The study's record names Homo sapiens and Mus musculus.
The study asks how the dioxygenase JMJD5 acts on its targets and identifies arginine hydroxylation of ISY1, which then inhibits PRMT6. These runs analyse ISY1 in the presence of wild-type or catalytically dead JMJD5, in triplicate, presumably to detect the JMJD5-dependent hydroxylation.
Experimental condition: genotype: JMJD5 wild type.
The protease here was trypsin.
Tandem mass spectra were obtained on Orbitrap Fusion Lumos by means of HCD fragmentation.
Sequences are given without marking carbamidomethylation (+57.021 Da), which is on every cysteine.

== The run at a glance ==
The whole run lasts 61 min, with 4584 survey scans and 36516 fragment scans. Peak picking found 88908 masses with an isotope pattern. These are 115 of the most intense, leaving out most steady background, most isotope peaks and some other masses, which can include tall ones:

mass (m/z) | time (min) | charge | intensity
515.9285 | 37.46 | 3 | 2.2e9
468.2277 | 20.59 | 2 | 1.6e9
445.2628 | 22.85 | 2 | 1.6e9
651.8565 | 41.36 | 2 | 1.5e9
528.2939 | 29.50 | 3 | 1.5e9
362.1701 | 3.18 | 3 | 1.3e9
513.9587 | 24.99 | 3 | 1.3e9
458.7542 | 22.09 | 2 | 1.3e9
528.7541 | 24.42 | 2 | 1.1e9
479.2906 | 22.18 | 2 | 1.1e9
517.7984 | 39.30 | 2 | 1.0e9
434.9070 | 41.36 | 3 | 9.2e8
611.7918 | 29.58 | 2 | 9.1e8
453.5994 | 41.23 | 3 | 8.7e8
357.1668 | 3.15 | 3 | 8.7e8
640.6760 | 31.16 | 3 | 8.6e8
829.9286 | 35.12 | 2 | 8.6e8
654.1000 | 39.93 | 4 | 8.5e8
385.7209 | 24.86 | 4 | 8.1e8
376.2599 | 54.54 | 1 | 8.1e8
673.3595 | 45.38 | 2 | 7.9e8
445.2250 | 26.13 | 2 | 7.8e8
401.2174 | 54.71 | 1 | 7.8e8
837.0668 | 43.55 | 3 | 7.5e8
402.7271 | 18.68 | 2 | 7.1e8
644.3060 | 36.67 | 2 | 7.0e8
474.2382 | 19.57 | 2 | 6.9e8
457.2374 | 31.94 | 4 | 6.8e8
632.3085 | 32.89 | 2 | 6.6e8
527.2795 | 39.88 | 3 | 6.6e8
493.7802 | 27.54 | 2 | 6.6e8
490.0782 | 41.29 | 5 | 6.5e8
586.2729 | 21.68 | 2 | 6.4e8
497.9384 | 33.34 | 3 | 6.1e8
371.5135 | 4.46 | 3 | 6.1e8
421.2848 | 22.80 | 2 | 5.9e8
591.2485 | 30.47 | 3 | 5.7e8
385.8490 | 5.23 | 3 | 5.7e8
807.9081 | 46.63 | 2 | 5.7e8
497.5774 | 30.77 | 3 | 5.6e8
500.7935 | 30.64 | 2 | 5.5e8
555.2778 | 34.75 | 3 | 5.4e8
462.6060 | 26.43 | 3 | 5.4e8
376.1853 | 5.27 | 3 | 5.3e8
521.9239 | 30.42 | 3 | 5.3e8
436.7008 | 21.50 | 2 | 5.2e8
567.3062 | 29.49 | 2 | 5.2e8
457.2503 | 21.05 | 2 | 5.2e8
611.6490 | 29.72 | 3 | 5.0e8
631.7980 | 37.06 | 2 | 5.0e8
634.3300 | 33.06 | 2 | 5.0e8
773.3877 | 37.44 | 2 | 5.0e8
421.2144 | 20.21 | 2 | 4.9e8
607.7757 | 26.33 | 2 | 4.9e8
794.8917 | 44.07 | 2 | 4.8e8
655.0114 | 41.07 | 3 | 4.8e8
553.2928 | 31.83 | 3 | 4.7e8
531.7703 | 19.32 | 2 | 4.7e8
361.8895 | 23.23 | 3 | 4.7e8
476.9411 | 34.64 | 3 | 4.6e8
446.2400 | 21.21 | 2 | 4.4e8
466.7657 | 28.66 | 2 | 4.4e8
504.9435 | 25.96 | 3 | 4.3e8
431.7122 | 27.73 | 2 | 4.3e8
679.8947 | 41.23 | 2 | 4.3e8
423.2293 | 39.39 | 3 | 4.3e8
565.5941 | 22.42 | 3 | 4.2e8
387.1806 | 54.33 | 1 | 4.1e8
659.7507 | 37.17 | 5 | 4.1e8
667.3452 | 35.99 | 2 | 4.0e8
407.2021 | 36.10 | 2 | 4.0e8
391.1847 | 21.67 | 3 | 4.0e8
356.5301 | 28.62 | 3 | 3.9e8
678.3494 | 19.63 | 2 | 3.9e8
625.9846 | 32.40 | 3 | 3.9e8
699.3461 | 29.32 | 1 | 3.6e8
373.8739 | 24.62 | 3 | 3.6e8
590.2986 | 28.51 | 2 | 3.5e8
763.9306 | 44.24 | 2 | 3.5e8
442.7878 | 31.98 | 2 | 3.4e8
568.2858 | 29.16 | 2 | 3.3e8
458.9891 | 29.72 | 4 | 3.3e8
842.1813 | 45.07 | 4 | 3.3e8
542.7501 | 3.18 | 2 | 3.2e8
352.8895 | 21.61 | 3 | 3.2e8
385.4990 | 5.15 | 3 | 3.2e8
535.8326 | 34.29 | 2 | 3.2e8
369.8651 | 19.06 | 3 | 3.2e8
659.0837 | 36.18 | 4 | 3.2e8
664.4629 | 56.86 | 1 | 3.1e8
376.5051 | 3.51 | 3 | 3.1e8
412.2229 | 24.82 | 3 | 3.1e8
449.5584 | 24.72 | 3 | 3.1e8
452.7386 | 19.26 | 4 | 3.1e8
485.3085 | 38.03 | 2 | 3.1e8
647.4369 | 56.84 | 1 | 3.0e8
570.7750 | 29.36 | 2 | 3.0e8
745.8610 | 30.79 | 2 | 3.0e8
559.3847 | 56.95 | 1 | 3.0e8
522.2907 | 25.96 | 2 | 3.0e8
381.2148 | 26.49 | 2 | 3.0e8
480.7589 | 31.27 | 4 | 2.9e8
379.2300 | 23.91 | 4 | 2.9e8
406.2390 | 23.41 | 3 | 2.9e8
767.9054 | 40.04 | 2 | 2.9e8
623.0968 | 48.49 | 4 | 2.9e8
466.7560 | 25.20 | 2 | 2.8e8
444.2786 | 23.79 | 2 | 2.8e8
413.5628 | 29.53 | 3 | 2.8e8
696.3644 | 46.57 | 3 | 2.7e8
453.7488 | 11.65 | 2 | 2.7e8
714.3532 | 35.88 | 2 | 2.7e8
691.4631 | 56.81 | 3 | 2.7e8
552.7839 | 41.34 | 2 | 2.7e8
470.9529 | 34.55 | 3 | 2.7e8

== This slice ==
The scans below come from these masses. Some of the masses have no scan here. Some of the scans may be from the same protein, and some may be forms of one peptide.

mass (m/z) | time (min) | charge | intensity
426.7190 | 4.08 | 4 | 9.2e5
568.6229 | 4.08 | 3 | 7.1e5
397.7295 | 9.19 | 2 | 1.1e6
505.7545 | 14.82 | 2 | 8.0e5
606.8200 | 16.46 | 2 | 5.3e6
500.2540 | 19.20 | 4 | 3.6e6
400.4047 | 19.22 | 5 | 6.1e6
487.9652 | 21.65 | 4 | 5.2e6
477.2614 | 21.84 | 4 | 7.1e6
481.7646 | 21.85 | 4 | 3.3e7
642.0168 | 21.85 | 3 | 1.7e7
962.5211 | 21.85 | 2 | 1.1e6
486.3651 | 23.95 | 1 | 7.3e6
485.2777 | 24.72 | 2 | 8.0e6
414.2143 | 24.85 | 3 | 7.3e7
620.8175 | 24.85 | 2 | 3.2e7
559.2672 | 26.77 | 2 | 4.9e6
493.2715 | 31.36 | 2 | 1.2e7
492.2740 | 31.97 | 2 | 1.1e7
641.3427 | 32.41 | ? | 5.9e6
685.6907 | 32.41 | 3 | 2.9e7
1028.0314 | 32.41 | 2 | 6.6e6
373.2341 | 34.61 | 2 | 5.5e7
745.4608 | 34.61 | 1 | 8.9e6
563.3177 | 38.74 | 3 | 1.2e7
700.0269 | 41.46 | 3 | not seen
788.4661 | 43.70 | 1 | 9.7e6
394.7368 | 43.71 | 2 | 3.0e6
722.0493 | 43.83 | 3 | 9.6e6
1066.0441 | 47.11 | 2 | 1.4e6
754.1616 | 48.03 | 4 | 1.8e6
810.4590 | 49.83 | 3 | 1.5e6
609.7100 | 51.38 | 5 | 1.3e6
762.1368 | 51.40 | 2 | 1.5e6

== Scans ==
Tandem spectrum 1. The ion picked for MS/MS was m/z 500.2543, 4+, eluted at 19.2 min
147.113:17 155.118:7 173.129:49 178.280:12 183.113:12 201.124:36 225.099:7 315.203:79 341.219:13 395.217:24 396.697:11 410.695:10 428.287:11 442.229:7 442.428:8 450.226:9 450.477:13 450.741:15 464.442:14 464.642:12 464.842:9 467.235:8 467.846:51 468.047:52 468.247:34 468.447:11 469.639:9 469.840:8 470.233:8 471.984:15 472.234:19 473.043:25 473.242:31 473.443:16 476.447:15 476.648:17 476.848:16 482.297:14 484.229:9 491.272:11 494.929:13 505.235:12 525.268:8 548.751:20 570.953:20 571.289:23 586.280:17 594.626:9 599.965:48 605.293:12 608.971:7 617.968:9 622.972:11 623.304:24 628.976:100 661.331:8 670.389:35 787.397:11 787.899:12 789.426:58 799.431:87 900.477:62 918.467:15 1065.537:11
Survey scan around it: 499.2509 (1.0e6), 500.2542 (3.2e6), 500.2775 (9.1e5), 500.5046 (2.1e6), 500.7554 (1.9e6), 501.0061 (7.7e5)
Candidates, best first: {"LSSHQRSHFEPERPYK": "99%"}
Protein: Zinc finger protein ZXDC (ZXDC, Q2QGD7)
Matched peaks: 147.113: y(1), 173.129: a(2), 183.113: b(2)-H2O, 201.124: b(2), 395.217: y(6) 2+, 450.226: y(14) 4+, 450.477: y(14) 4+ isotope, 467.235: b(8) 2+, 471.984: y(15) 4+, 472.234: y(15) 4+ isotope, 525.268: y(12) 3+, 570.953: y(13) 3+, 571.289: y(13) 3+ isotope, 599.965: y(14) 3+, 605.293: b(10) 2+, 617.968: b(15) 3+, 628.976: y(15) 3+, 787.397: y(12) 2+, 787.899: y(12) 2+ isotope, 789.426: y(6), 918.467: y(7), 1065.537: y(8)

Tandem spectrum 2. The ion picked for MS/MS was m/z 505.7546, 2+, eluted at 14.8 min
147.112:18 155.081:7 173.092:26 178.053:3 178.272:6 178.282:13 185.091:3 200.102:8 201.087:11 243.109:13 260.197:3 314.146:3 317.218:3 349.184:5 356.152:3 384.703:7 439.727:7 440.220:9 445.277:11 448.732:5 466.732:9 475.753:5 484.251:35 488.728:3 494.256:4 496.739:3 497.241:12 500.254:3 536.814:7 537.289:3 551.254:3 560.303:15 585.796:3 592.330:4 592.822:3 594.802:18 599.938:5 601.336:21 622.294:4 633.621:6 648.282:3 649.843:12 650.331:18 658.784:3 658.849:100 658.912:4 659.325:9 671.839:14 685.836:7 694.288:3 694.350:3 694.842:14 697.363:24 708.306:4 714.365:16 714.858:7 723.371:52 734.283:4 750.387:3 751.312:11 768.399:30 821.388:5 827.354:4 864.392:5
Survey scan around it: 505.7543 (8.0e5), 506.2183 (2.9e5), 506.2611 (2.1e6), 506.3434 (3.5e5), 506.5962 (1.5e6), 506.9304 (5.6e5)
Candidates, best first: unassigned

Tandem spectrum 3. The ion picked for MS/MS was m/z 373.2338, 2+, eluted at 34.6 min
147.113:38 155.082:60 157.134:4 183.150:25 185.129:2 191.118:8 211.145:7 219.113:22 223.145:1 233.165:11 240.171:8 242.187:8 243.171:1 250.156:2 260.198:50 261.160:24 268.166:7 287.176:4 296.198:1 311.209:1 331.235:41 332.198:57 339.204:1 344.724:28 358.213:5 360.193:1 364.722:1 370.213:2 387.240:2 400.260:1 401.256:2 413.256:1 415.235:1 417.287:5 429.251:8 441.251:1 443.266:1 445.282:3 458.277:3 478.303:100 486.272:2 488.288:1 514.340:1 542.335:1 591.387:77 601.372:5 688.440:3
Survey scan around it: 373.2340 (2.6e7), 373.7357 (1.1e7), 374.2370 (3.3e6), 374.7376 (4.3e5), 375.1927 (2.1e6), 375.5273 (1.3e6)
Candidates, best first: {"GPIFALK": "99%"}
Protein: F-box-like/WD repeat-containing protein TBL1XR1 (TBL1XR1, Q9BZK7) (or a close relative)
Matched peaks: 147.113: y(1), 155.082: b(2), 157.134: AL-CO internal, 183.150: PI-CO internal, 185.129: AL internal, 191.118: FA-CO internal, 211.145: PI internal, 219.113: FA internal, 233.165: IF-CO internal, 240.171: a(3), 242.187: y(2)-H2O, 243.171: y(2)-NH3, 250.156: b(3)-H2O, 260.198: y(2), 261.160: IF internal, 268.166: b(3), 296.198: y(5) 2+, 331.235: y(3), 332.198: IFA internal, 344.724: y(6) 2+, 358.213: PIF internal, 364.722: precursor-NH3 2+, 387.240: a(4), 415.235: b(4), 429.251: PIFA internal, 445.282: IFAL internal, 458.277: a(5), 478.303: y(4), 486.272: b(5), 542.335: PIFAL internal, 591.387: y(5), 688.440: y(6)

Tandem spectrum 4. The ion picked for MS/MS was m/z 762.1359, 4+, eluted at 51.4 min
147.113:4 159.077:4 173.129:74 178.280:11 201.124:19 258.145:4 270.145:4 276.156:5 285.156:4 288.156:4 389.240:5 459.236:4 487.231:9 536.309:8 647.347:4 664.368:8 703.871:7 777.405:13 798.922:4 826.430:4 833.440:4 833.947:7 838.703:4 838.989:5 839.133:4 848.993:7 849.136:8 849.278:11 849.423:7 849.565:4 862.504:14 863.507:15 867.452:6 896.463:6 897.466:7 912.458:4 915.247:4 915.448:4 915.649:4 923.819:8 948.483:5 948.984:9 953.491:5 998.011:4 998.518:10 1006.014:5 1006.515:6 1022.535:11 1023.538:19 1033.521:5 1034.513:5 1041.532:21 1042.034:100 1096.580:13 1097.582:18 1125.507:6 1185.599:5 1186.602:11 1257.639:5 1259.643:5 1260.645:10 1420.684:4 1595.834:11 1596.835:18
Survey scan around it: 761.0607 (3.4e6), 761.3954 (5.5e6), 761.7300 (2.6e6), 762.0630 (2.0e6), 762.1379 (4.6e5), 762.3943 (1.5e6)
Candidates, best first: {"DASCLFRAISEQLFCSQVHHLEIRK as its M+1 isotope": "90%"}
Protein: UDP-N-acetylglucosamine transferase subunit ALG13 (ALG13, Q9NP73)
Matched peaks: 147.113: y(1), 159.077: a(2), 389.240: y(6)-H2O 2+, 703.871: y(11) 2+, 777.405: y(12) 2+, 833.440: y(20) 3+, 833.947: y(13) 2+, 953.491: y(23) 3+, 1006.014: y(16) 2+, 1006.515: a(9), 1034.513: b(9)

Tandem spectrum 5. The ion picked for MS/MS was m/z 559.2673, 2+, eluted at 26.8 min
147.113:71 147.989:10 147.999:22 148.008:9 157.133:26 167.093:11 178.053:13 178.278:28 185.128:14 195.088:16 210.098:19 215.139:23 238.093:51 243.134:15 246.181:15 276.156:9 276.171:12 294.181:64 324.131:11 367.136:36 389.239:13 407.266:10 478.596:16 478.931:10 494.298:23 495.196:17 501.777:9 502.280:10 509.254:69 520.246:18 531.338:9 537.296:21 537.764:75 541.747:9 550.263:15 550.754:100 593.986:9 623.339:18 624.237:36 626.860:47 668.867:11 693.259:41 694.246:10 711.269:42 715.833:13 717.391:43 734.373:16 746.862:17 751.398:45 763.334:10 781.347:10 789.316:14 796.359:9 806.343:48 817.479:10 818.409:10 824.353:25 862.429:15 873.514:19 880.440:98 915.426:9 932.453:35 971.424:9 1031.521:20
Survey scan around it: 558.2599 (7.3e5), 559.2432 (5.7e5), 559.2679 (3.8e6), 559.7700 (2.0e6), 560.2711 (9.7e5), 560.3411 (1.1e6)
Candidates, best first: {"[Carbamyl]-GHEQESLFK": "90%"}
Protein: Zinc finger protein ZXDC (ZXDC, Q2QGD7)
Matched peaks: 147.113: y(1), 210.098: a(2), 238.093: b(2), 276.171: y(2)-H2O, 294.181: y(2), 367.136: b(3), 407.266: y(3), 494.298: y(4), 495.196: b(4), 509.254: y(8) 2+, 550.263: precursor-H2O 2+, 550.754: precursor-NH3 2+, 623.339: y(5), 624.237: b(5), 693.259: b(6)-H2O, 694.246: b(6)-NH3, 711.269: b(6), 734.373: y(6)-NH3, 751.398: y(6), 796.359: a(7), 806.343: b(7)-H2O, 824.353: b(7), 862.429: y(7)-H2O, 880.440: y(7), 971.424: b(8)

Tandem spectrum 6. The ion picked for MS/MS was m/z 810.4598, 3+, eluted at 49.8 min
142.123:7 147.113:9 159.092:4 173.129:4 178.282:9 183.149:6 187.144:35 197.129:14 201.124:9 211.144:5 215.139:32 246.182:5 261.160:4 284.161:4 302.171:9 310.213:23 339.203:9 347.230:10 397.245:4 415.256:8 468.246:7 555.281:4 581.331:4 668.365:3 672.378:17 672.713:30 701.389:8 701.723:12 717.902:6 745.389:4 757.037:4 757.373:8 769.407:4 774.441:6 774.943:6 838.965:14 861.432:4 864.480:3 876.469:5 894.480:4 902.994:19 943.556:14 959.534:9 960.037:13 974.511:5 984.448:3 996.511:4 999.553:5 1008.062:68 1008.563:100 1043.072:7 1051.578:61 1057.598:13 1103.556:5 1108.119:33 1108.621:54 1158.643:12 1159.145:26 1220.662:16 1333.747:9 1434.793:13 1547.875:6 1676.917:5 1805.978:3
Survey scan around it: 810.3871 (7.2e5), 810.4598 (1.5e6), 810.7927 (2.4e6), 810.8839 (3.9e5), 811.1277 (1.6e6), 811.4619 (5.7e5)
Candidates, best first: {"ITISPLQELTLYNPERTITVK": "99%"}
Protein: Insulin-like growth factor 2 mRNA-binding protein 3 (IGF2BP3, O00425)
Matched peaks: 147.113: y(1), 173.129: IS-CO internal, 183.149: PL-CO internal, 187.144: a(2), 197.129: b(2)-H2O, 201.124: IS internal, 211.144: PL internal, 215.139: b(2), 246.182: y(2), 284.161: TIS-H2O internal, 302.171: TIS internal, 310.213: b(3)-H2O, 339.203: PLQ internal, 347.230: y(3), 397.245: b(4)-H2O, 415.256: b(4), 468.246: PLQE internal, 581.331: PLQEL internal, 701.389: y(18) 3+, 701.723: y(18) 3+ isotope, 717.902: y(12) 2+, 774.441: y(13) 2+, 774.943: y(13) 2+ isotope, 838.965: y(14) 2+, 864.480: b(8)-H2O, 894.480: y(15)-NH3 2+, 902.994: y(15) 2+, 943.556: y(8), 959.534: y(16) 2+, 960.037: y(16) 2+ isotope, 999.553: y(17)-NH3 2+, 1008.062: y(17) 2+, 1008.563: y(17) 2+ isotope, 1043.072: y(18)-NH3 2+, 1051.578: y(18) 2+, 1057.598: y(9), 1108.119: y(19) 2+, 1108.621: y(19) 2+ isotope, 1158.643: y(20) 2+, 1159.145: y(20) 2+ isotope, 1220.662: y(10), 1333.747: y(11), 1434.793: y(12), 1547.875: y(13), 1676.917: y(14)

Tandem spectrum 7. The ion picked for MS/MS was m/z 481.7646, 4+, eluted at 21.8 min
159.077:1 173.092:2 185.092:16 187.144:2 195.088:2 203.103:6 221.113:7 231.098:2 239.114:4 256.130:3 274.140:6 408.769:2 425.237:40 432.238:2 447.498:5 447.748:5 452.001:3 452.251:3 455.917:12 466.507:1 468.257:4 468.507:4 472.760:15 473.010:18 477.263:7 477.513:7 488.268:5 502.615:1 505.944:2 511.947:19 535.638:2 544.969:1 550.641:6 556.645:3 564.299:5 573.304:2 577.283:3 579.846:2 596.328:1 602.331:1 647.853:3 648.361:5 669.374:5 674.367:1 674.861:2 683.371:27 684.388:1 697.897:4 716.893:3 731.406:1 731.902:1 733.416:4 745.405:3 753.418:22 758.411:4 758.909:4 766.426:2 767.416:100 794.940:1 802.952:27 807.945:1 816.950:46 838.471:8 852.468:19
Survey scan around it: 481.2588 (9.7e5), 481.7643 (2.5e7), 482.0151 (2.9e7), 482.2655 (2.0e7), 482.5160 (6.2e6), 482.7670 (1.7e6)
Candidates, best first: {"THTRVSVQRTQAPAVATT": "99%"}
Protein: Small ribosomal subunit protein uS5 (RPS2, P15880)
Matched peaks: 173.092: AT internal, 203.103: y(2)-H2O, 221.113: y(2), 239.114: b(2), 274.140: y(3)-H2O, 432.238: b(11) 3+, 455.917: b(12) 3+, 477.263: precursor-H2O 4+, 477.513: precursor-NH3 4+, 488.268: b(13) 3+, 511.947: b(14) 3+, 544.969: b(15) 3+, 602.331: b(17) 3+, 647.853: b(11) 2+, 674.367: b(12)-H2O 2+, 674.861: b(12)-NH3 2+, 683.371: b(12) 2+, 731.902: b(13) 2+, 758.411: y(8), 758.909: b(14)-NH3 2+, 767.416: b(14) 2+, 807.945: b(15)-H2O 2+, 816.950: b(15) 2+, 852.468: b(16) 2+

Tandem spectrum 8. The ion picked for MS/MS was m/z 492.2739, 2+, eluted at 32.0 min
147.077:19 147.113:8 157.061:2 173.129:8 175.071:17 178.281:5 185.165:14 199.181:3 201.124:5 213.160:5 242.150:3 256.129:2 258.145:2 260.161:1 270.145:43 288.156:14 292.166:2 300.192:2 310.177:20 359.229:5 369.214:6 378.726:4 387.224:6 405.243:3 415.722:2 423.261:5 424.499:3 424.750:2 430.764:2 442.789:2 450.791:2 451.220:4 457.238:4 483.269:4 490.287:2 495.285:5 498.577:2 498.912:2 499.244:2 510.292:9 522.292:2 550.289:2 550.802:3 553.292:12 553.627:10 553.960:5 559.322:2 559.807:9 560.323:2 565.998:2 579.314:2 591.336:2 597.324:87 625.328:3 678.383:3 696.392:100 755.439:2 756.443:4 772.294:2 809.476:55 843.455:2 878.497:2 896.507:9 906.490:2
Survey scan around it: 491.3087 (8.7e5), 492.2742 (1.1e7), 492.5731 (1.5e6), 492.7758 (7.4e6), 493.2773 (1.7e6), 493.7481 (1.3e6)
Candidates, best first: {"SSLVSSLYK": "99%"}
Protein: Isoform 3 of Hyccin (HYCC1, Q9BYI3-3) (or a close relative)
Matched peaks: 147.077: a(2), 147.113: y(1), 157.061: b(2)-H2O, 173.129: SL-CO internal, 175.071: b(2), 185.165: LV-CO internal, 201.124: SL internal, 213.160: LV internal, 260.161: a(3), 270.145: b(3)-H2O, 288.156: b(3), 292.166: y(2)-H2O, 300.192: SLV internal, 310.177: y(2), 359.229: a(4), 369.214: b(4)-H2O, 387.224: b(4), 405.243: y(7) 2+, 423.261: y(3), 451.220: SSLY internal, 483.269: precursor-H2O 2+, 510.292: y(4), 579.314: y(5)-H2O, 597.324: y(5), 678.383: y(6)-H2O, 696.392: y(6), 809.476: y(7), 878.497: y(8)-H2O, 896.507: y(8)

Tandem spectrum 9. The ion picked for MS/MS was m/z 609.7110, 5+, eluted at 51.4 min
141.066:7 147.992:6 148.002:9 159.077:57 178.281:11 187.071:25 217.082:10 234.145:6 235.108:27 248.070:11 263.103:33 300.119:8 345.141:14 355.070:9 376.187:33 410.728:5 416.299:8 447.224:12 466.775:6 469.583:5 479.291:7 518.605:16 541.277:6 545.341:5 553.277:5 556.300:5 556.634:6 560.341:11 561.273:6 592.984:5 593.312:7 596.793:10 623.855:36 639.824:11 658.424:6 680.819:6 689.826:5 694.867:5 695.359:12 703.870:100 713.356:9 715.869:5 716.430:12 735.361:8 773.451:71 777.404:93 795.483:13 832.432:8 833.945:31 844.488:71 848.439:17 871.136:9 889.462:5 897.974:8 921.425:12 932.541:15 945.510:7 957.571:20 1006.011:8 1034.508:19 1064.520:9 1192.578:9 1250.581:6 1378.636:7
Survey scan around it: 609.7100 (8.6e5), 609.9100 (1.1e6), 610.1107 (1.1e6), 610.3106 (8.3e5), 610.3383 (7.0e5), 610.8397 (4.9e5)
Candidates, best first: {"DASCLFRAISEQLFCSQVHHLEIRK": "99%"}
Protein: UDP-N-acetylglucosamine transferase subunit ALG13 (ALG13, Q9NP73)
Matched peaks: 159.077: a(2), 187.071: b(2), 217.082: SE internal, 248.070: SC internal, 345.141: SEQ internal, 416.299: y(3), 466.775: y(7) 2+, 469.583: y(11) 3+, 518.605: y(12) 3+, 545.341: y(4), 556.300: y(13) 3+, 556.634: y(13) 3+ isotope, 561.273: b(10) 2+, 623.855: y(10) 2+, 658.424: y(5), 680.819: b(12)-H2O 2+, 689.826: b(12) 2+, 694.867: y(11)-H2O 2+, 695.359: y(11)-NH3 2+, 703.870: y(11) 2+, 777.404: y(12) 2+, 795.483: y(6), 833.945: y(13) 2+, 871.136: y(21) 3+, 889.462: y(14)-NH3 2+, 897.974: y(14) 2+, 921.425: b(8), 932.541: y(7), 1006.011: y(16) 2+, 1034.508: b(9), 1250.581: b(11), 1378.636: b(12)
Probably co-isolated: DFLAGGVAAAISK, charge 2, m/z 610.34; its peaks: 234.145: y(2), 263.103: b(2), 376.187: b(3), 447.224: b(4), 560.341: y(6), 716.430: y(8), 773.451: y(9), 844.488: y(10), 957.571: y(11)

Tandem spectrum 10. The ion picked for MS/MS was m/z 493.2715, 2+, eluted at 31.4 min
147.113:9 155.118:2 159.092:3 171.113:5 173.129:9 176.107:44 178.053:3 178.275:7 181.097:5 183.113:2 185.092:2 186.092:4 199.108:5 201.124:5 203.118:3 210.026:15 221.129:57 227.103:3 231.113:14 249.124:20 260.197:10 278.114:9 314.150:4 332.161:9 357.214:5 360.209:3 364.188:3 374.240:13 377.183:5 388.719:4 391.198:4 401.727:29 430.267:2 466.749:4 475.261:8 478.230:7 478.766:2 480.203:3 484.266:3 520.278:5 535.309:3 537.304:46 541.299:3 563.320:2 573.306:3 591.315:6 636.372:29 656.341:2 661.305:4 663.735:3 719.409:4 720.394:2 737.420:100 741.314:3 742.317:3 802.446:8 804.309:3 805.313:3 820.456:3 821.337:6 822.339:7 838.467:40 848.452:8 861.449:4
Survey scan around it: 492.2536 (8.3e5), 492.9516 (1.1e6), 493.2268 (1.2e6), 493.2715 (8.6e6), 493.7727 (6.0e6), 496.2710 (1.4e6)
Candidates, best first: {"FTTVYNLK": "99%"}
Protein: Zinc finger protein ZXDC (ZXDC, Q2QGD7) (or a close relative)
Matched peaks: 147.113: y(1), 173.129: TV-CO internal, 183.113: TV-H2O internal, 201.124: TV internal, 221.129: a(2), 231.113: b(2)-H2O, 249.124: b(2), 260.197: y(2), 278.114: YN internal, 332.161: b(3)-H2O, 357.214: y(3)-NH3, 360.209: y(6)-H2O 2+, 364.188: TVY internal, 374.240: y(3), 377.183: VYN internal, 391.198: YNL internal, 478.230: TVYN internal, 484.266: precursor-H2O 2+, 520.278: y(4)-NH3, 537.304: y(4), 636.372: y(5), 719.409: y(6)-H2O, 720.394: y(6)-NH3, 737.420: y(6), 820.456: y(7)-H2O, 838.467: y(7)

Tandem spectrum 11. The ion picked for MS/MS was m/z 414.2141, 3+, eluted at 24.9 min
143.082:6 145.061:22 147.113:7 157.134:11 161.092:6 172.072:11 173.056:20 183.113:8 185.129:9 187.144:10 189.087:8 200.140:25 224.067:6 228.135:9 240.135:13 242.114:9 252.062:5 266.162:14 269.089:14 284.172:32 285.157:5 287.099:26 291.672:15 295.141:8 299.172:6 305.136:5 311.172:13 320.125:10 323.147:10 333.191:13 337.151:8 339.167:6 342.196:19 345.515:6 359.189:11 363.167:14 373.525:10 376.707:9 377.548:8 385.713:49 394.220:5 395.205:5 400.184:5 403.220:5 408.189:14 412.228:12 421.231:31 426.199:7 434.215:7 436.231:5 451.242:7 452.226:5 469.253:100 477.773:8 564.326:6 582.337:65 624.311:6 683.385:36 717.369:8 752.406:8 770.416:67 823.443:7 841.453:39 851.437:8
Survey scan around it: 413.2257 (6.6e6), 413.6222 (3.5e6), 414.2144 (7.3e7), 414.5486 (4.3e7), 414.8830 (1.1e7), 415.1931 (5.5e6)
Candidates, best first: {"DGNLASTLGQHK": "99%"}
Protein: F-box-like/WD repeat-containing protein TBL1XR1 (TBL1XR1, Q9BZK7) (or a close relative)
Matched peaks: 145.061: a(2), 147.113: y(1), 157.134: LA-CO internal, 161.092: ST-CO internal, 172.072: GN internal, 173.056: b(2), 185.129: LA internal, 189.087: ST internal, 200.140: NL-CO internal, 228.135: NL internal, 266.162: y(2)-H2O, 269.089: b(3)-H2O, 284.172: y(2), 285.157: GNL internal, 287.099: b(3), 291.672: y(5) 2+, 299.172: NLA internal, 323.147: GQH internal, 333.191: y(6)-H2O 2+, 342.196: y(6) 2+, 376.707: y(7)-H2O 2+, 385.713: y(7) 2+, 394.220: y(3)-H2O, 395.205: y(3)-NH3, 400.184: b(4), 412.228: y(3), 421.231: y(8) 2+, 436.231: LGQH internal, 451.242: y(4)-H2O, 452.226: y(4)-NH3, 469.253: y(4), 477.773: y(9) 2+, 582.337: y(5), 683.385: y(6), 752.406: y(7)-H2O, 770.416: y(7), 823.443: y(8)-H2O, 841.453: y(8)

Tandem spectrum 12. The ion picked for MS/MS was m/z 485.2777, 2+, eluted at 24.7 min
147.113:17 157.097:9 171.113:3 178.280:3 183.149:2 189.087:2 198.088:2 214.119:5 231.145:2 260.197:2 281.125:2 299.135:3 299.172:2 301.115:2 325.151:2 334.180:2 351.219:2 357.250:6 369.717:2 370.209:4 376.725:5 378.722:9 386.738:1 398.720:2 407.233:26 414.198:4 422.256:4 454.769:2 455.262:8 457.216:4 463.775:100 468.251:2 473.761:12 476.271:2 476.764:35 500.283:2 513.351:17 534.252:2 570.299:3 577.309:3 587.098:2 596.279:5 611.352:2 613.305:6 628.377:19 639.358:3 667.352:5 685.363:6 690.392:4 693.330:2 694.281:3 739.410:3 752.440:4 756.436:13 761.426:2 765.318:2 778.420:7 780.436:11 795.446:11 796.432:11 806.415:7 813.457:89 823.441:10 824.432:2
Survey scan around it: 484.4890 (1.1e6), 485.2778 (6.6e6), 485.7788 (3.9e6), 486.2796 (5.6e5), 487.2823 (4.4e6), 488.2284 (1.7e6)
Candidates, best first: {"[Carbamyl]-LGQDRPIK": "85%"}
Protein: F-box-like/WD repeat-containing protein TBL1XR1 (TBL1XR1, Q9BZK7)
Matched peaks: 147.113: y(1), 157.097: b(1), 214.119: b(2), 260.197: y(2), 301.115: GQD internal, 325.151: b(3)-NH3, 357.250: y(3), 369.717: y(6)-H2O 2+, 370.209: y(6)-NH3 2+, 378.722: y(6) 2+, 398.720: y(7)-NH3 2+, 407.233: y(7) 2+, 457.216: GQDR internal, 476.271: precursor-H2O 2+, 476.764: precursor-NH3 2+, 513.351: y(4), 596.279: b(5)-NH3, 611.352: y(5)-NH3, 613.305: b(5), 628.377: y(5), 693.330: b(6)-NH3, 739.410: y(6)-NH3, 756.436: y(6), 795.446: y(7)-H2O, 796.432: y(7)-NH3, 806.415: b(7)-NH3, 813.457: y(7), 823.441: b(7)

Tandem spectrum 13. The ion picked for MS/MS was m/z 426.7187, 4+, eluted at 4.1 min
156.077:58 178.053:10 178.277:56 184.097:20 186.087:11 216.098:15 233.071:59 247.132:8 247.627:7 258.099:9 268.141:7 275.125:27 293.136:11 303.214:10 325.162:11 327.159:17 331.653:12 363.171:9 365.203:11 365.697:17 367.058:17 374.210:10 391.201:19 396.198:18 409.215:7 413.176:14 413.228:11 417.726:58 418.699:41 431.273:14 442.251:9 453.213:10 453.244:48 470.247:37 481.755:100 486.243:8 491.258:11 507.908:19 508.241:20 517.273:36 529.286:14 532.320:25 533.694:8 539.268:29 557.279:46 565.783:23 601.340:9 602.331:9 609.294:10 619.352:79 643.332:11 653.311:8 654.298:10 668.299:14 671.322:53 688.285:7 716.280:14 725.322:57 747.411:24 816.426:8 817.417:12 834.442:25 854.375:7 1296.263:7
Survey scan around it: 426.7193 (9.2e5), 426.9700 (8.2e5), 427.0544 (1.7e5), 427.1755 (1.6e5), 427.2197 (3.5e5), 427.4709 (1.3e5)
Candidates, best first: {"QRGAGSNAGASQSTQRK": "99%"}
Protein: Zinc finger protein ZXDC (ZXDC, Q2QGD7)
Matched peaks: 186.087: NA internal, 216.098: SQ internal, 268.141: b(2)-NH3, 303.214: y(2), 325.162: b(3)-NH3, 327.159: b(7)-H2O 2+, 363.171: b(8)-NH3 2+, 365.203: y(6)-H2O 2+, 365.697: y(6)-NH3 2+, 374.210: y(6) 2+, 396.198: b(4)-NH3, 409.215: y(7)-NH3 2+, 413.228: b(4), 417.726: y(7) 2+, 431.273: y(3), 442.251: a(5), 453.244: y(8) 2+, 470.247: b(5), 481.755: y(9) 2+, 517.273: y(10) 2+, 529.286: a(6), 532.320: y(4), 539.268: b(6)-H2O, 557.279: b(6), 565.783: y(11)-NH3 2+, 601.340: y(5)-H2O, 602.331: y(5)-NH3, 609.294: y(12)-NH3 2+, 619.352: y(5), 643.332: a(7), 653.311: b(7)-H2O, 654.298: b(7)-NH3, 671.322: b(7), 747.411: y(6), 816.426: y(7)-H2O, 817.417: y(7)-NH3, 834.442: y(7)

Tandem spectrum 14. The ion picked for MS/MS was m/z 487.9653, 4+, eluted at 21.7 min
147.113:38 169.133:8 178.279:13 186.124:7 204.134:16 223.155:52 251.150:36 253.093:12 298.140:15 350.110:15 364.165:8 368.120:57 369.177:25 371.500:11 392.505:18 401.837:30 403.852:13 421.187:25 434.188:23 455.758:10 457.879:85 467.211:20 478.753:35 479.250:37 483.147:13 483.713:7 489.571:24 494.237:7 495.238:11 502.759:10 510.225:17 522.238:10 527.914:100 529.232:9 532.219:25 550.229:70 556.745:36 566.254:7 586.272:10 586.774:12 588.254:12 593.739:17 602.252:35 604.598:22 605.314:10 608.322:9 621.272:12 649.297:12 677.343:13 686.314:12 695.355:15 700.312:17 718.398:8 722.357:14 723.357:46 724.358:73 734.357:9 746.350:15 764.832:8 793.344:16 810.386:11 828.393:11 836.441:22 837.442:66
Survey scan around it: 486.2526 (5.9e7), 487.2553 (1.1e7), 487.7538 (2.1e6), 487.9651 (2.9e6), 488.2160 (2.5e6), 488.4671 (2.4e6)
Candidates, best first: {"HDDDRRFTCPVEGCGK": "99%"}
Protein: Zinc finger protein ZXDC (ZXDC, Q2QGD7)
Matched peaks: 147.113: y(1), 186.124: y(2)-H2O, 204.134: y(2), 253.093: b(2), 350.110: b(3)-H2O, 364.165: y(3), 368.120: b(3), 401.837: b(9) 3+, 421.187: y(4), 434.188: b(10) 3+, 467.211: b(11) 3+, 483.147: b(4), 483.713: precursor-NH3 4+, 489.571: y(12) 3+, 510.225: b(12) 3+, 522.238: b(8) 2+, 527.914: y(13) 3+, 529.232: b(13) 3+, 532.219: y(5)-H2O, 550.229: y(5), 566.254: y(14) 3+, 593.739: b(9)-NH3 2+, 602.252: b(9) 2+, 604.598: y(15) 3+, 649.297: y(6), 700.312: b(11) 2+, 746.350: y(7), 764.832: b(12) 2+, 793.344: b(13) 2+

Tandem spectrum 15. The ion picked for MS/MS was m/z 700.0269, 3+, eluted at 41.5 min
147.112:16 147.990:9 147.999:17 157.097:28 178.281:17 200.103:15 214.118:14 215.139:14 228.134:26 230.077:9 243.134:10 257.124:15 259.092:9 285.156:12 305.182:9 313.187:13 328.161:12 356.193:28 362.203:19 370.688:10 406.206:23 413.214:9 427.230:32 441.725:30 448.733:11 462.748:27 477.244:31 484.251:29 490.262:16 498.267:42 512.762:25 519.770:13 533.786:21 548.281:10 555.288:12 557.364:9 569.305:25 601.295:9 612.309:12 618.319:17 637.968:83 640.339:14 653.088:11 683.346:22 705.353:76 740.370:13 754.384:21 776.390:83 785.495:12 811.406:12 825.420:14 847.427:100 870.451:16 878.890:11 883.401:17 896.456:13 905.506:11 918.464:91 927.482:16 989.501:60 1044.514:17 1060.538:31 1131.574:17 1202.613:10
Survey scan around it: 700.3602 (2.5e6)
Candidates, best first: {"[Carbamyl]-LAQQQAAAAAAAAAAASQQGSAK": "85%"}
Protein: F-box-like/WD repeat-containing protein TBL1XR1 (TBL1XR1, Q9BZK7)
Matched peaks: 147.112: y(1), 157.097: b(1), 200.103: AQ internal, 214.118: AAA internal, 228.134: b(2), 257.124: QQ internal, 285.156: AAAA internal, 305.182: y(3), 328.161: AQQ internal, 356.193: b(3), 362.203: y(4), 484.251: b(4), 490.262: y(5), 601.295: y(6)-NH3, 612.309: b(5), 618.319: y(6), 683.346: b(6), 705.353: y(7), 754.384: b(7), 776.390: y(8), 825.420: b(8), 847.427: y(9), 896.456: b(9), 918.464: y(10), 989.501: y(11), 1060.538: y(12), 1131.574: y(13), 1202.613: y(14)

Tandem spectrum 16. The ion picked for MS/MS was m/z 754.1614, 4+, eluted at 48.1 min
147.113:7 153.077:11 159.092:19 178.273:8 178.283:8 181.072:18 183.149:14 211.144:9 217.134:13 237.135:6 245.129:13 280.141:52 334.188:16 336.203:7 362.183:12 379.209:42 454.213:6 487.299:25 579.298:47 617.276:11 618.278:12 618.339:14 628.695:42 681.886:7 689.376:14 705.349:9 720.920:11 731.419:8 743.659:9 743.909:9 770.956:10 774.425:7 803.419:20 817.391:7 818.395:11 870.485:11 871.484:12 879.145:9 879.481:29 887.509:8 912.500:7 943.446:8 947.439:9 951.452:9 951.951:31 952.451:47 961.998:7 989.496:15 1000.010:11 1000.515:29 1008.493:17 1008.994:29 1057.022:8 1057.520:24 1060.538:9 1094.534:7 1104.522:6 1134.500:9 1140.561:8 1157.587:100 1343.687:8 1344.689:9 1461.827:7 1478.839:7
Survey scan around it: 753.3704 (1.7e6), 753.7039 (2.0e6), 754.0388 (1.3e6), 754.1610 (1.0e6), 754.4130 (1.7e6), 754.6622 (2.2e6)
Candidates, best first: {"[Carbamyl]-HVVPLANLKPVTQVMSVPAWNAMPSRK": "85%"}
Protein: UDP-N-acetylglucosamine transferase subunit ALG13 (ALG13, Q9NP73)
Matched peaks: 147.113: y(1), 153.077: a(1), 159.092: W immonium, 181.072: b(1), 183.149: PL-CO internal, 211.144: PL internal, 280.141: b(2), 379.209: b(3), 487.299: y(4), 579.298: y(10) 2+, 618.339: y(5), 689.376: y(6), 720.920: b(13) 2+, 774.425: b(7), 803.419: y(7), 870.485: b(8)-NH3, 871.484: b(8)-NH3 isotope, 879.145: y(24) 3+, 887.509: b(8), 989.496: y(8), 1000.010: y(18) 2+, 1060.538: y(9), 1140.561: y(10)-NH3, 1157.587: y(10), 1343.687: y(12), 1344.689: y(12) isotope

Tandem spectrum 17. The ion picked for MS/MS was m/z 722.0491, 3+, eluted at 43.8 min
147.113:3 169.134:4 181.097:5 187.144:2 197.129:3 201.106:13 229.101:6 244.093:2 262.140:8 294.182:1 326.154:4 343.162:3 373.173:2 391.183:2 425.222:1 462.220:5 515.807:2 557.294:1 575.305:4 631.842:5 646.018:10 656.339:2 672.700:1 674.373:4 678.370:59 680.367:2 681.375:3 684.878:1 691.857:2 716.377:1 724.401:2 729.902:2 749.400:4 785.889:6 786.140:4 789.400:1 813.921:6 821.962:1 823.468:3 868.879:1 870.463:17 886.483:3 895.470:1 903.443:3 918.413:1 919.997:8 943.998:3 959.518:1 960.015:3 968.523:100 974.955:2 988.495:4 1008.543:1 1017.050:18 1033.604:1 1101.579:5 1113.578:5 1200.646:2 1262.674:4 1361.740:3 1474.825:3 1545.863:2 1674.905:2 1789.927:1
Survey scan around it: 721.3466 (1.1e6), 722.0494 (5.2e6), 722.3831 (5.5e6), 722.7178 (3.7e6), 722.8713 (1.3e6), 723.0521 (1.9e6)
Candidates, best first: {"MPPVLEERVPINDVLAEDK": "99%"}
Protein: Small ribosomal subunit protein mS22 (MRPS22, P82650)
Matched peaks: 147.113: y(1), 169.134: PV-CO internal, 197.129: PV internal, 201.106: a(2), 229.101: b(2), 262.140: y(2), 294.182: PPV internal, 326.154: b(3), 343.162: IND internal, 373.173: y(3)-H2O, 391.183: y(3), 425.222: b(4), 462.220: y(4), 557.294: y(10) 2+, 575.305: y(5), 646.018: y(17) 3+, 674.373: y(6), 678.370: y(18) 3+, 684.878: y(12) 2+, 716.377: precursor-NH3 3+, 724.401: PVLEER internal, 749.400: y(13) 2+, 789.400: y(7), 813.921: y(14) 2+, 870.463: y(15) 2+, 903.443: y(8), 919.997: y(16) 2+, 959.518: y(17)-H2O 2+, 960.015: y(17)-NH3 2+, 968.523: y(17) 2+, 1008.543: y(18)-NH3 2+, 1017.050: y(18) 2+, 1113.578: y(10)

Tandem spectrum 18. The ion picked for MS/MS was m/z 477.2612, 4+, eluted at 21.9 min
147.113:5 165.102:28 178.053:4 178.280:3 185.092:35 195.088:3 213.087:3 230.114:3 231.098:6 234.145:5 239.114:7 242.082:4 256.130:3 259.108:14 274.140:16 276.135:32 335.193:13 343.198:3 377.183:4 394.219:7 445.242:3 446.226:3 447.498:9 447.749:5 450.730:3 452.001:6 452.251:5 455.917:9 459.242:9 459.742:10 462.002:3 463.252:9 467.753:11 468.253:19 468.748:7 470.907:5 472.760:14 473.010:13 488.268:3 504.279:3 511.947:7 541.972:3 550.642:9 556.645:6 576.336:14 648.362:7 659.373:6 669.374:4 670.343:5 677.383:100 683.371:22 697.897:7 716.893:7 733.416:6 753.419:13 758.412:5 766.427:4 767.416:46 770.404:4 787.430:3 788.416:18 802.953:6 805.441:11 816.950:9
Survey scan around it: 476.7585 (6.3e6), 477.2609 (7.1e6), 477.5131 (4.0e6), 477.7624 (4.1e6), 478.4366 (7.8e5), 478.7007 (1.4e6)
Candidates, best first: {"THTRVSVQRTQAPAVATT[Dehydrated]": "15%", "THTRVSVQRTQAPAVAT[Dehydrated]T": "15%"}
The fragments leave the site open.
Protein: Small ribosomal subunit protein uS5 (RPS2, P15880), if the peptide is right
Matched peaks under the best match: 185.092: y(2)-H2O, 239.114: b(2), 256.130: y(3)-H2O, 274.140: y(3), 343.198: AVAT internal, 452.001: y(17) 4+, 452.251: y(17) 4+ isotope, 455.917: b(12) 3+, 472.760: precursor-H2O 4+, 473.010: precursor-NH3 4+, 488.268: b(13) 3+, 511.947: b(14) 3+, 556.645: y(16) 3+, 683.371: b(12) 2+, 758.412: b(14)-H2O 2+, 767.416: b(14) 2+, 816.950: b(15) 2+

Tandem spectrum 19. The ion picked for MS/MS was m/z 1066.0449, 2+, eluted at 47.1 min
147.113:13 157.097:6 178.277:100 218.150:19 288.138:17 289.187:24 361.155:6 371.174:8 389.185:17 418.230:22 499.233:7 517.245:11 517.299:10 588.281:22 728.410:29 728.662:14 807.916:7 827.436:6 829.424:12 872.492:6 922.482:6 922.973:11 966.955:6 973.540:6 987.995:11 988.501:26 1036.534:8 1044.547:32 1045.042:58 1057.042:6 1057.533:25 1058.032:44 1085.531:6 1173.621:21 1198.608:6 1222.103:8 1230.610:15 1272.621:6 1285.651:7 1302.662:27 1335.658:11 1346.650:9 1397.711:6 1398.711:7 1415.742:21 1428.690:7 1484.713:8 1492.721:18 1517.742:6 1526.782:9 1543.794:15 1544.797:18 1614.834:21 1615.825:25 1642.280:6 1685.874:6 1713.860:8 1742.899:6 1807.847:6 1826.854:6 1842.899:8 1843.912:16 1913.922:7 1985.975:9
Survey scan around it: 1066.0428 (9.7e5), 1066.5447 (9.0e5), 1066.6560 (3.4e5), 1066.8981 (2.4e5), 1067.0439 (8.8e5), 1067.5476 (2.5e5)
Candidates, best first: {"[Carbamyl]-LMTQAQLEEATRQAVEAAK": "85%"}
Protein: Small ribosomal subunit protein mS22 (MRPS22, P82650)
Matched peaks: 147.113: y(1), 157.097: b(1), 218.150: y(2), 288.138: b(2), 289.187: y(3), 361.155: MTQ internal, 371.174: b(3)-H2O, 389.185: b(3), 418.230: y(4), 499.233: b(4)-H2O, 517.245: b(4), 517.299: y(5), 588.281: b(5), 807.916: y(15) 2+, 829.424: b(7), 872.492: y(8), 922.482: y(17) 2+, 973.540: y(9), 987.995: y(18) 2+, 988.501: y(18) 2+ isotope, 1057.042: precursor-H2O 2+, 1057.533: precursor-NH3 2+, 1058.032: precursor-NH3 2+ isotope, 1173.621: y(11), 1285.651: y(12)-NH3, 1302.662: y(12), 1398.711: y(13)-NH3, 1415.742: y(13), 1526.782: y(14)-NH3, 1543.794: y(14), 1544.797: y(14) isotope, 1614.834: y(15), 1615.825: y(15) isotope, 1713.860: b(15), 1742.899: y(16), 1842.899: b(16), 1843.912: b(16) isotope, 1913.922: b(17)

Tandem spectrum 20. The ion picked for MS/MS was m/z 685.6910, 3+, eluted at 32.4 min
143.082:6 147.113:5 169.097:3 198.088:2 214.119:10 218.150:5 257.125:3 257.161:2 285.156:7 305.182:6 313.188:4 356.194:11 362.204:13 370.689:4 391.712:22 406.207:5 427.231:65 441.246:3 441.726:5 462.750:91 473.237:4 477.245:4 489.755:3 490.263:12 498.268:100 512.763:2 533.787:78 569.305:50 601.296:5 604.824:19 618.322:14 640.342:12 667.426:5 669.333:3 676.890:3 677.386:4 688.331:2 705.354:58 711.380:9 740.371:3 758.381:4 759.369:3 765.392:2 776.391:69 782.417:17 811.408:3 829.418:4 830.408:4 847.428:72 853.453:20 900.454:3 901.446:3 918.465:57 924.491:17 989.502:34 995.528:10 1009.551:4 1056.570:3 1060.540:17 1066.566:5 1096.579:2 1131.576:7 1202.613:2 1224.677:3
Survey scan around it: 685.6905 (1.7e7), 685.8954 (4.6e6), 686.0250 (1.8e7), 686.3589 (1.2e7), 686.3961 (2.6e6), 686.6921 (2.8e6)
Compared with scan 15, the neutral mass is about 43.01 Da lighter. Shared peaks include that scan's y(7), y(8), y(9), y(10), y(11), y(12), y(13) and y(14). Shifted by that mass: that scan's b(3) to 313.188, b(4) to 441.246, b(5) to 569.305, b(6) to 640.342, b(7) to 711.380.
Candidates, best first: {"LAQQQAAAAAAAAAAASQQGSAK": "99%"}
Protein: F-box-like/WD repeat-containing protein TBL1XR1 (TBL1XR1, Q9BZK7)
Matched peaks: 143.082: AA internal, 147.113: y(1), 214.119: AAA internal, 218.150: y(2), 257.125: QQ internal, 285.156: AAAA internal, 305.182: y(3), 313.188: b(3), 362.204: y(4), 441.246: b(4), 473.237: y(5)-NH3, 490.263: y(5), 569.305: b(5), 601.296: y(6)-NH3, 618.322: y(6), 640.342: b(6), 688.331: y(7)-NH3, 705.354: y(7), 711.380: b(7), 758.381: y(8)-H2O, 759.369: y(8)-NH3, 765.392: b(8)-NH3, 776.391: y(8), 782.417: b(8), 829.418: y(9)-H2O, 830.408: y(9)-NH3, 847.428: y(9), 853.453: b(9), 900.454: y(10)-H2O, 901.446: y(10)-NH3, 918.465: y(10), 924.491: b(10), 989.502: y(11), 995.528: b(11), 1060.540: y(12), 1066.566: b(12), 1131.576: y(13), 1202.613: y(14)

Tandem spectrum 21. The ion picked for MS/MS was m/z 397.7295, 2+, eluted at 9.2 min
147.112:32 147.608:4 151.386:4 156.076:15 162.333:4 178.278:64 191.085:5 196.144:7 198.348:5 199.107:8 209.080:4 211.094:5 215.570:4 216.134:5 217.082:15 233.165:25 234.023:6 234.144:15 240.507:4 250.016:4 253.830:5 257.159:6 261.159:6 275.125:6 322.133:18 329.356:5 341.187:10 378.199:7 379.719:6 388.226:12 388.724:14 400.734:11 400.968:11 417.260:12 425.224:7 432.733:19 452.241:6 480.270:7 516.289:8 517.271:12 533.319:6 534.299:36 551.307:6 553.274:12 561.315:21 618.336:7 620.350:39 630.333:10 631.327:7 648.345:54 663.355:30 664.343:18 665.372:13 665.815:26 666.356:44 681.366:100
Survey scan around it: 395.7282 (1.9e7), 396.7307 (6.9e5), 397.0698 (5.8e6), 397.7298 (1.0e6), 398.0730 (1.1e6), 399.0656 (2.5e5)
Candidates, best first: {"LFRSGSK": "98%"}
Protein: UDP-N-acetylglucosamine transferase subunit ALG13 (ALG13, Q9NP73)
Matched peaks: 147.112: y(1), 216.134: y(2)-H2O, 233.165: a(2), 234.144: y(2), 261.159: b(2), 341.187: y(6) 2+, 378.199: y(4), 388.724: precursor-H2O 2+, 417.260: b(3), 516.289: y(5)-H2O, 517.271: y(5)-NH3, 533.319: a(5), 534.299: y(5), 561.315: b(5), 620.350: a(6), 630.333: b(6)-H2O, 648.345: b(6), 663.355: y(6)-H2O, 664.343: y(6)-NH3, 681.366: y(6)

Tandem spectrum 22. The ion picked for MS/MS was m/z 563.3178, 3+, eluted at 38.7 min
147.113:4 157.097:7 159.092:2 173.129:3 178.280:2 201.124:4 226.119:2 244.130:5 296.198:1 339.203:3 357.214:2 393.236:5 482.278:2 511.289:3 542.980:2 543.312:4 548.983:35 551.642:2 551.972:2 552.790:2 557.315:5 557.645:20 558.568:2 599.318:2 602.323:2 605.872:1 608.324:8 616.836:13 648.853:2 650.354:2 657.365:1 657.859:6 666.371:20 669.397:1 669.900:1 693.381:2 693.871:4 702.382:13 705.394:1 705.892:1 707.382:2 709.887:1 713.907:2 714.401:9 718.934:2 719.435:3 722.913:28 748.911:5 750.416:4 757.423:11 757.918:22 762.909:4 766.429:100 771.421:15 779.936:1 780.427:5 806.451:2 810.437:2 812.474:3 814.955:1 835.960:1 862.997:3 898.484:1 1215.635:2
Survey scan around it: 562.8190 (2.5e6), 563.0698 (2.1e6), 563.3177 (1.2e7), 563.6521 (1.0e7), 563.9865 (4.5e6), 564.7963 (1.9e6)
Candidates, best first: {"[Carbamyl]-LSIVPVRRGYWGNK": "40%"}
Protein: Small ribosomal subunit protein uS5 (RPS2, P15880), if the peptide is right
Matched peaks: 147.113: y(1), 157.097: b(1), 159.092: W immonium, 173.129: SI-CO internal, 201.124: SI internal, 226.119: b(2)-H2O, 244.130: b(2), 296.198: VPV internal, 339.203: b(3)-H2O, 357.214: b(3), 482.278: y(12) 3+, 511.289: y(13) 3+, 557.315: precursor-H2O 3+, 557.645: precursor-NH3 3+, 608.324: y(10)-NH3 2+, 616.836: y(10) 2+, 657.859: y(11)-NH3 2+, 666.371: y(11) 2+, 705.394: b(12)-H2O 2+, 705.892: b(12)-NH3 2+, 714.401: b(12) 2+, 722.913: y(12) 2+, 757.423: y(13)-H2O 2+, 757.918: y(13)-NH3 2+, 762.909: b(13)-NH3 2+, 766.429: y(13) 2+, 771.421: b(13) 2+, 1215.635: y(10)-NH3

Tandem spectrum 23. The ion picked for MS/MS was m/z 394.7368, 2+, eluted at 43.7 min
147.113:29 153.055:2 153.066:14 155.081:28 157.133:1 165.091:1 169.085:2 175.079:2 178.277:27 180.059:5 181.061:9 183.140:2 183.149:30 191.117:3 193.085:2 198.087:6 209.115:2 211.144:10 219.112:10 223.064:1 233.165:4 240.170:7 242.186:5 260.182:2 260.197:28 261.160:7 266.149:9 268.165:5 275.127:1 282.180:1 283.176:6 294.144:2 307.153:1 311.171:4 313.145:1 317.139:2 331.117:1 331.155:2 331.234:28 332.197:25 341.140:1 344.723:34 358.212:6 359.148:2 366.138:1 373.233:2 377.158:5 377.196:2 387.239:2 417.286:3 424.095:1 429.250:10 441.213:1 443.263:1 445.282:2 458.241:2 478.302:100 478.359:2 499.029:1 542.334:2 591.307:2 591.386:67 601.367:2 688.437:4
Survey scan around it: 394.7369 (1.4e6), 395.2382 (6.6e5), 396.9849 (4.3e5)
Against scan 3, the neutral mass is about 43.01 Da heavier. The peaks in common include scan 3's y(1), y(2), y(3), y(4), y(5), y(6) and y(6) 2+. Moved by the same mass: scan 3's b(2) to 198.087, b(3) to 311.171, b(4) to 458.241.
Candidates, best first: {"[Carbamyl]-GPIFALK": "85%"}
Protein: F-box-like/WD repeat-containing protein TBL1XR1 (TBL1XR1, Q9BZK7) (or a close relative)
Matched peaks: 147.113: y(1), 183.149: PI-CO internal, 191.117: FA-CO internal, 198.087: b(2), 211.144: PI internal, 219.112: FA internal, 233.165: IF-CO internal, 242.186: y(2)-H2O, 260.197: y(2), 261.160: IF internal, 283.176: a(3), 311.171: b(3), 331.234: y(3), 332.197: IFA internal, 344.723: y(6) 2+, 358.212: PIF internal, 429.250: PIFA internal, 445.282: IFAL internal, 458.241: b(4), 478.302: y(4), 542.334: PIFAL internal, 591.386: y(5), 688.437: y(6)

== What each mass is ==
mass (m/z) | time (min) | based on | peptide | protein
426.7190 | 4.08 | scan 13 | QRGAGSNAGASQSTQRK | ZXDC
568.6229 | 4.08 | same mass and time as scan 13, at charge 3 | QRGAGSNAGASQSTQRK | ZXDC
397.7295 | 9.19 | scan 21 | LFRSGSK | ALG13
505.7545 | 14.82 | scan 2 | unassigned | -
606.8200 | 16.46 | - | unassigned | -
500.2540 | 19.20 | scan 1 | LSSHQRSHFEPERPYK | ZXDC
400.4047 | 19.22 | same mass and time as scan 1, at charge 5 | LSSHQRSHFEPERPYK | ZXDC
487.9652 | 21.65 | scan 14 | HDDDRRFTCPVEGCGK | ZXDC
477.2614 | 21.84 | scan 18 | THTRVSVQRTQAPAVATT[Dehydrated] (only a guess) | RPS2, if the peptide is right
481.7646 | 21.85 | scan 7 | THTRVSVQRTQAPAVATT | RPS2
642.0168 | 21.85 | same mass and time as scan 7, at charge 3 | THTRVSVQRTQAPAVATT | RPS2
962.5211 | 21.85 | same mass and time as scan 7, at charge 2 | THTRVSVQRTQAPAVATT | RPS2
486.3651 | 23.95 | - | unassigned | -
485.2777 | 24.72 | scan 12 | [Carbamyl]-LGQDRPIK | TBL1XR1
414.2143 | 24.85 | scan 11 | DGNLASTLGQHK | TBL1XR1 (or a close relative)
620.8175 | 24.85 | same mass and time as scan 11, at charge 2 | DGNLASTLGQHK | TBL1XR1 (or a close relative)
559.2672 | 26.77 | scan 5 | [Carbamyl]-GHEQESLFK | ZXDC
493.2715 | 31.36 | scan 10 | FTTVYNLK | ZXDC (or a close relative)
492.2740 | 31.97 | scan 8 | SSLVSSLYK | HYCC1 (or a close relative)
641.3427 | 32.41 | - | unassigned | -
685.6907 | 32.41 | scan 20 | LAQQQAAAAAAAAAAASQQGSAK | TBL1XR1
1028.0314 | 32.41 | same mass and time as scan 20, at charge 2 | LAQQQAAAAAAAAAAASQQGSAK | TBL1XR1
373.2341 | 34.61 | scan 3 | GPIFALK | TBL1XR1 (or a close relative)
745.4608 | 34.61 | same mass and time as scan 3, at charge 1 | GPIFALK | TBL1XR1 (or a close relative)
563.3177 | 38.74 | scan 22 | [Carbamyl]-LSIVPVRRGYWGNK (only a guess) | RPS2, if the peptide is right
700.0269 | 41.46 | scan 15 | [Carbamyl]-LAQQQAAAAAAAAAAASQQGSAK | TBL1XR1
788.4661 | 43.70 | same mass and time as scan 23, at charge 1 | [Carbamyl]-GPIFALK | TBL1XR1 (or a close relative)
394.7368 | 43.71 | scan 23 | [Carbamyl]-GPIFALK | TBL1XR1 (or a close relative)
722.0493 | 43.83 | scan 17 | MPPVLEERVPINDVLAEDK | MRPS22
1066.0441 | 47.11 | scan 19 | [Carbamyl]-LMTQAQLEEATRQAVEAAK | MRPS22
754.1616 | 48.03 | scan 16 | [Carbamyl]-HVVPLANLKPVTQVMSVPAWNAMPSRK | ALG13
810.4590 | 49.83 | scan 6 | ITISPLQELTLYNPERTITVK | IGF2BP3
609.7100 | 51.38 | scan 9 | DASCLFRAISEQLFCSQVHHLEIRK | ALG13
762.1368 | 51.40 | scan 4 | DASCLFRAISEQLFCSQVHHLEIRK as its M+1 isotope | ALG13

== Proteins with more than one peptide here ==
- Scans 1, 5, 10, 13 and 14: 5 peptides of Zinc finger protein ZXDC (ZXDC, Q2QGD7). These scans cover residues 249-256, 261-269, 283-298, 382-397 and 730-746 of its 858 residues. 1 of the peptides could also come from a close relative.
- Scans 3, 11, 12, 15, 20 and 23: 4 peptides of F-box-like/WD repeat-containing protein TBL1XR1 (TBL1XR1, Q9BZK7). These scans cover residues 103-125, 255-273 and 336-343 of its 514 residues. 2 of the peptides could also come from a close relative.
- Scans 4, 9, 16 and 21: 3 peptides of UDP-N-acetylglucosamine transferase subunit ALG13 (ALG13, Q9NP73). These scans cover residues 239-263, 387-393 and 535-561 of its 1137 residues.
- Scans 17 and 19: 2 peptides of Small ribosomal subunit protein mS22 (MRPS22, P82650). These scans cover residues 105-123 and 128-146 of its 360 residues.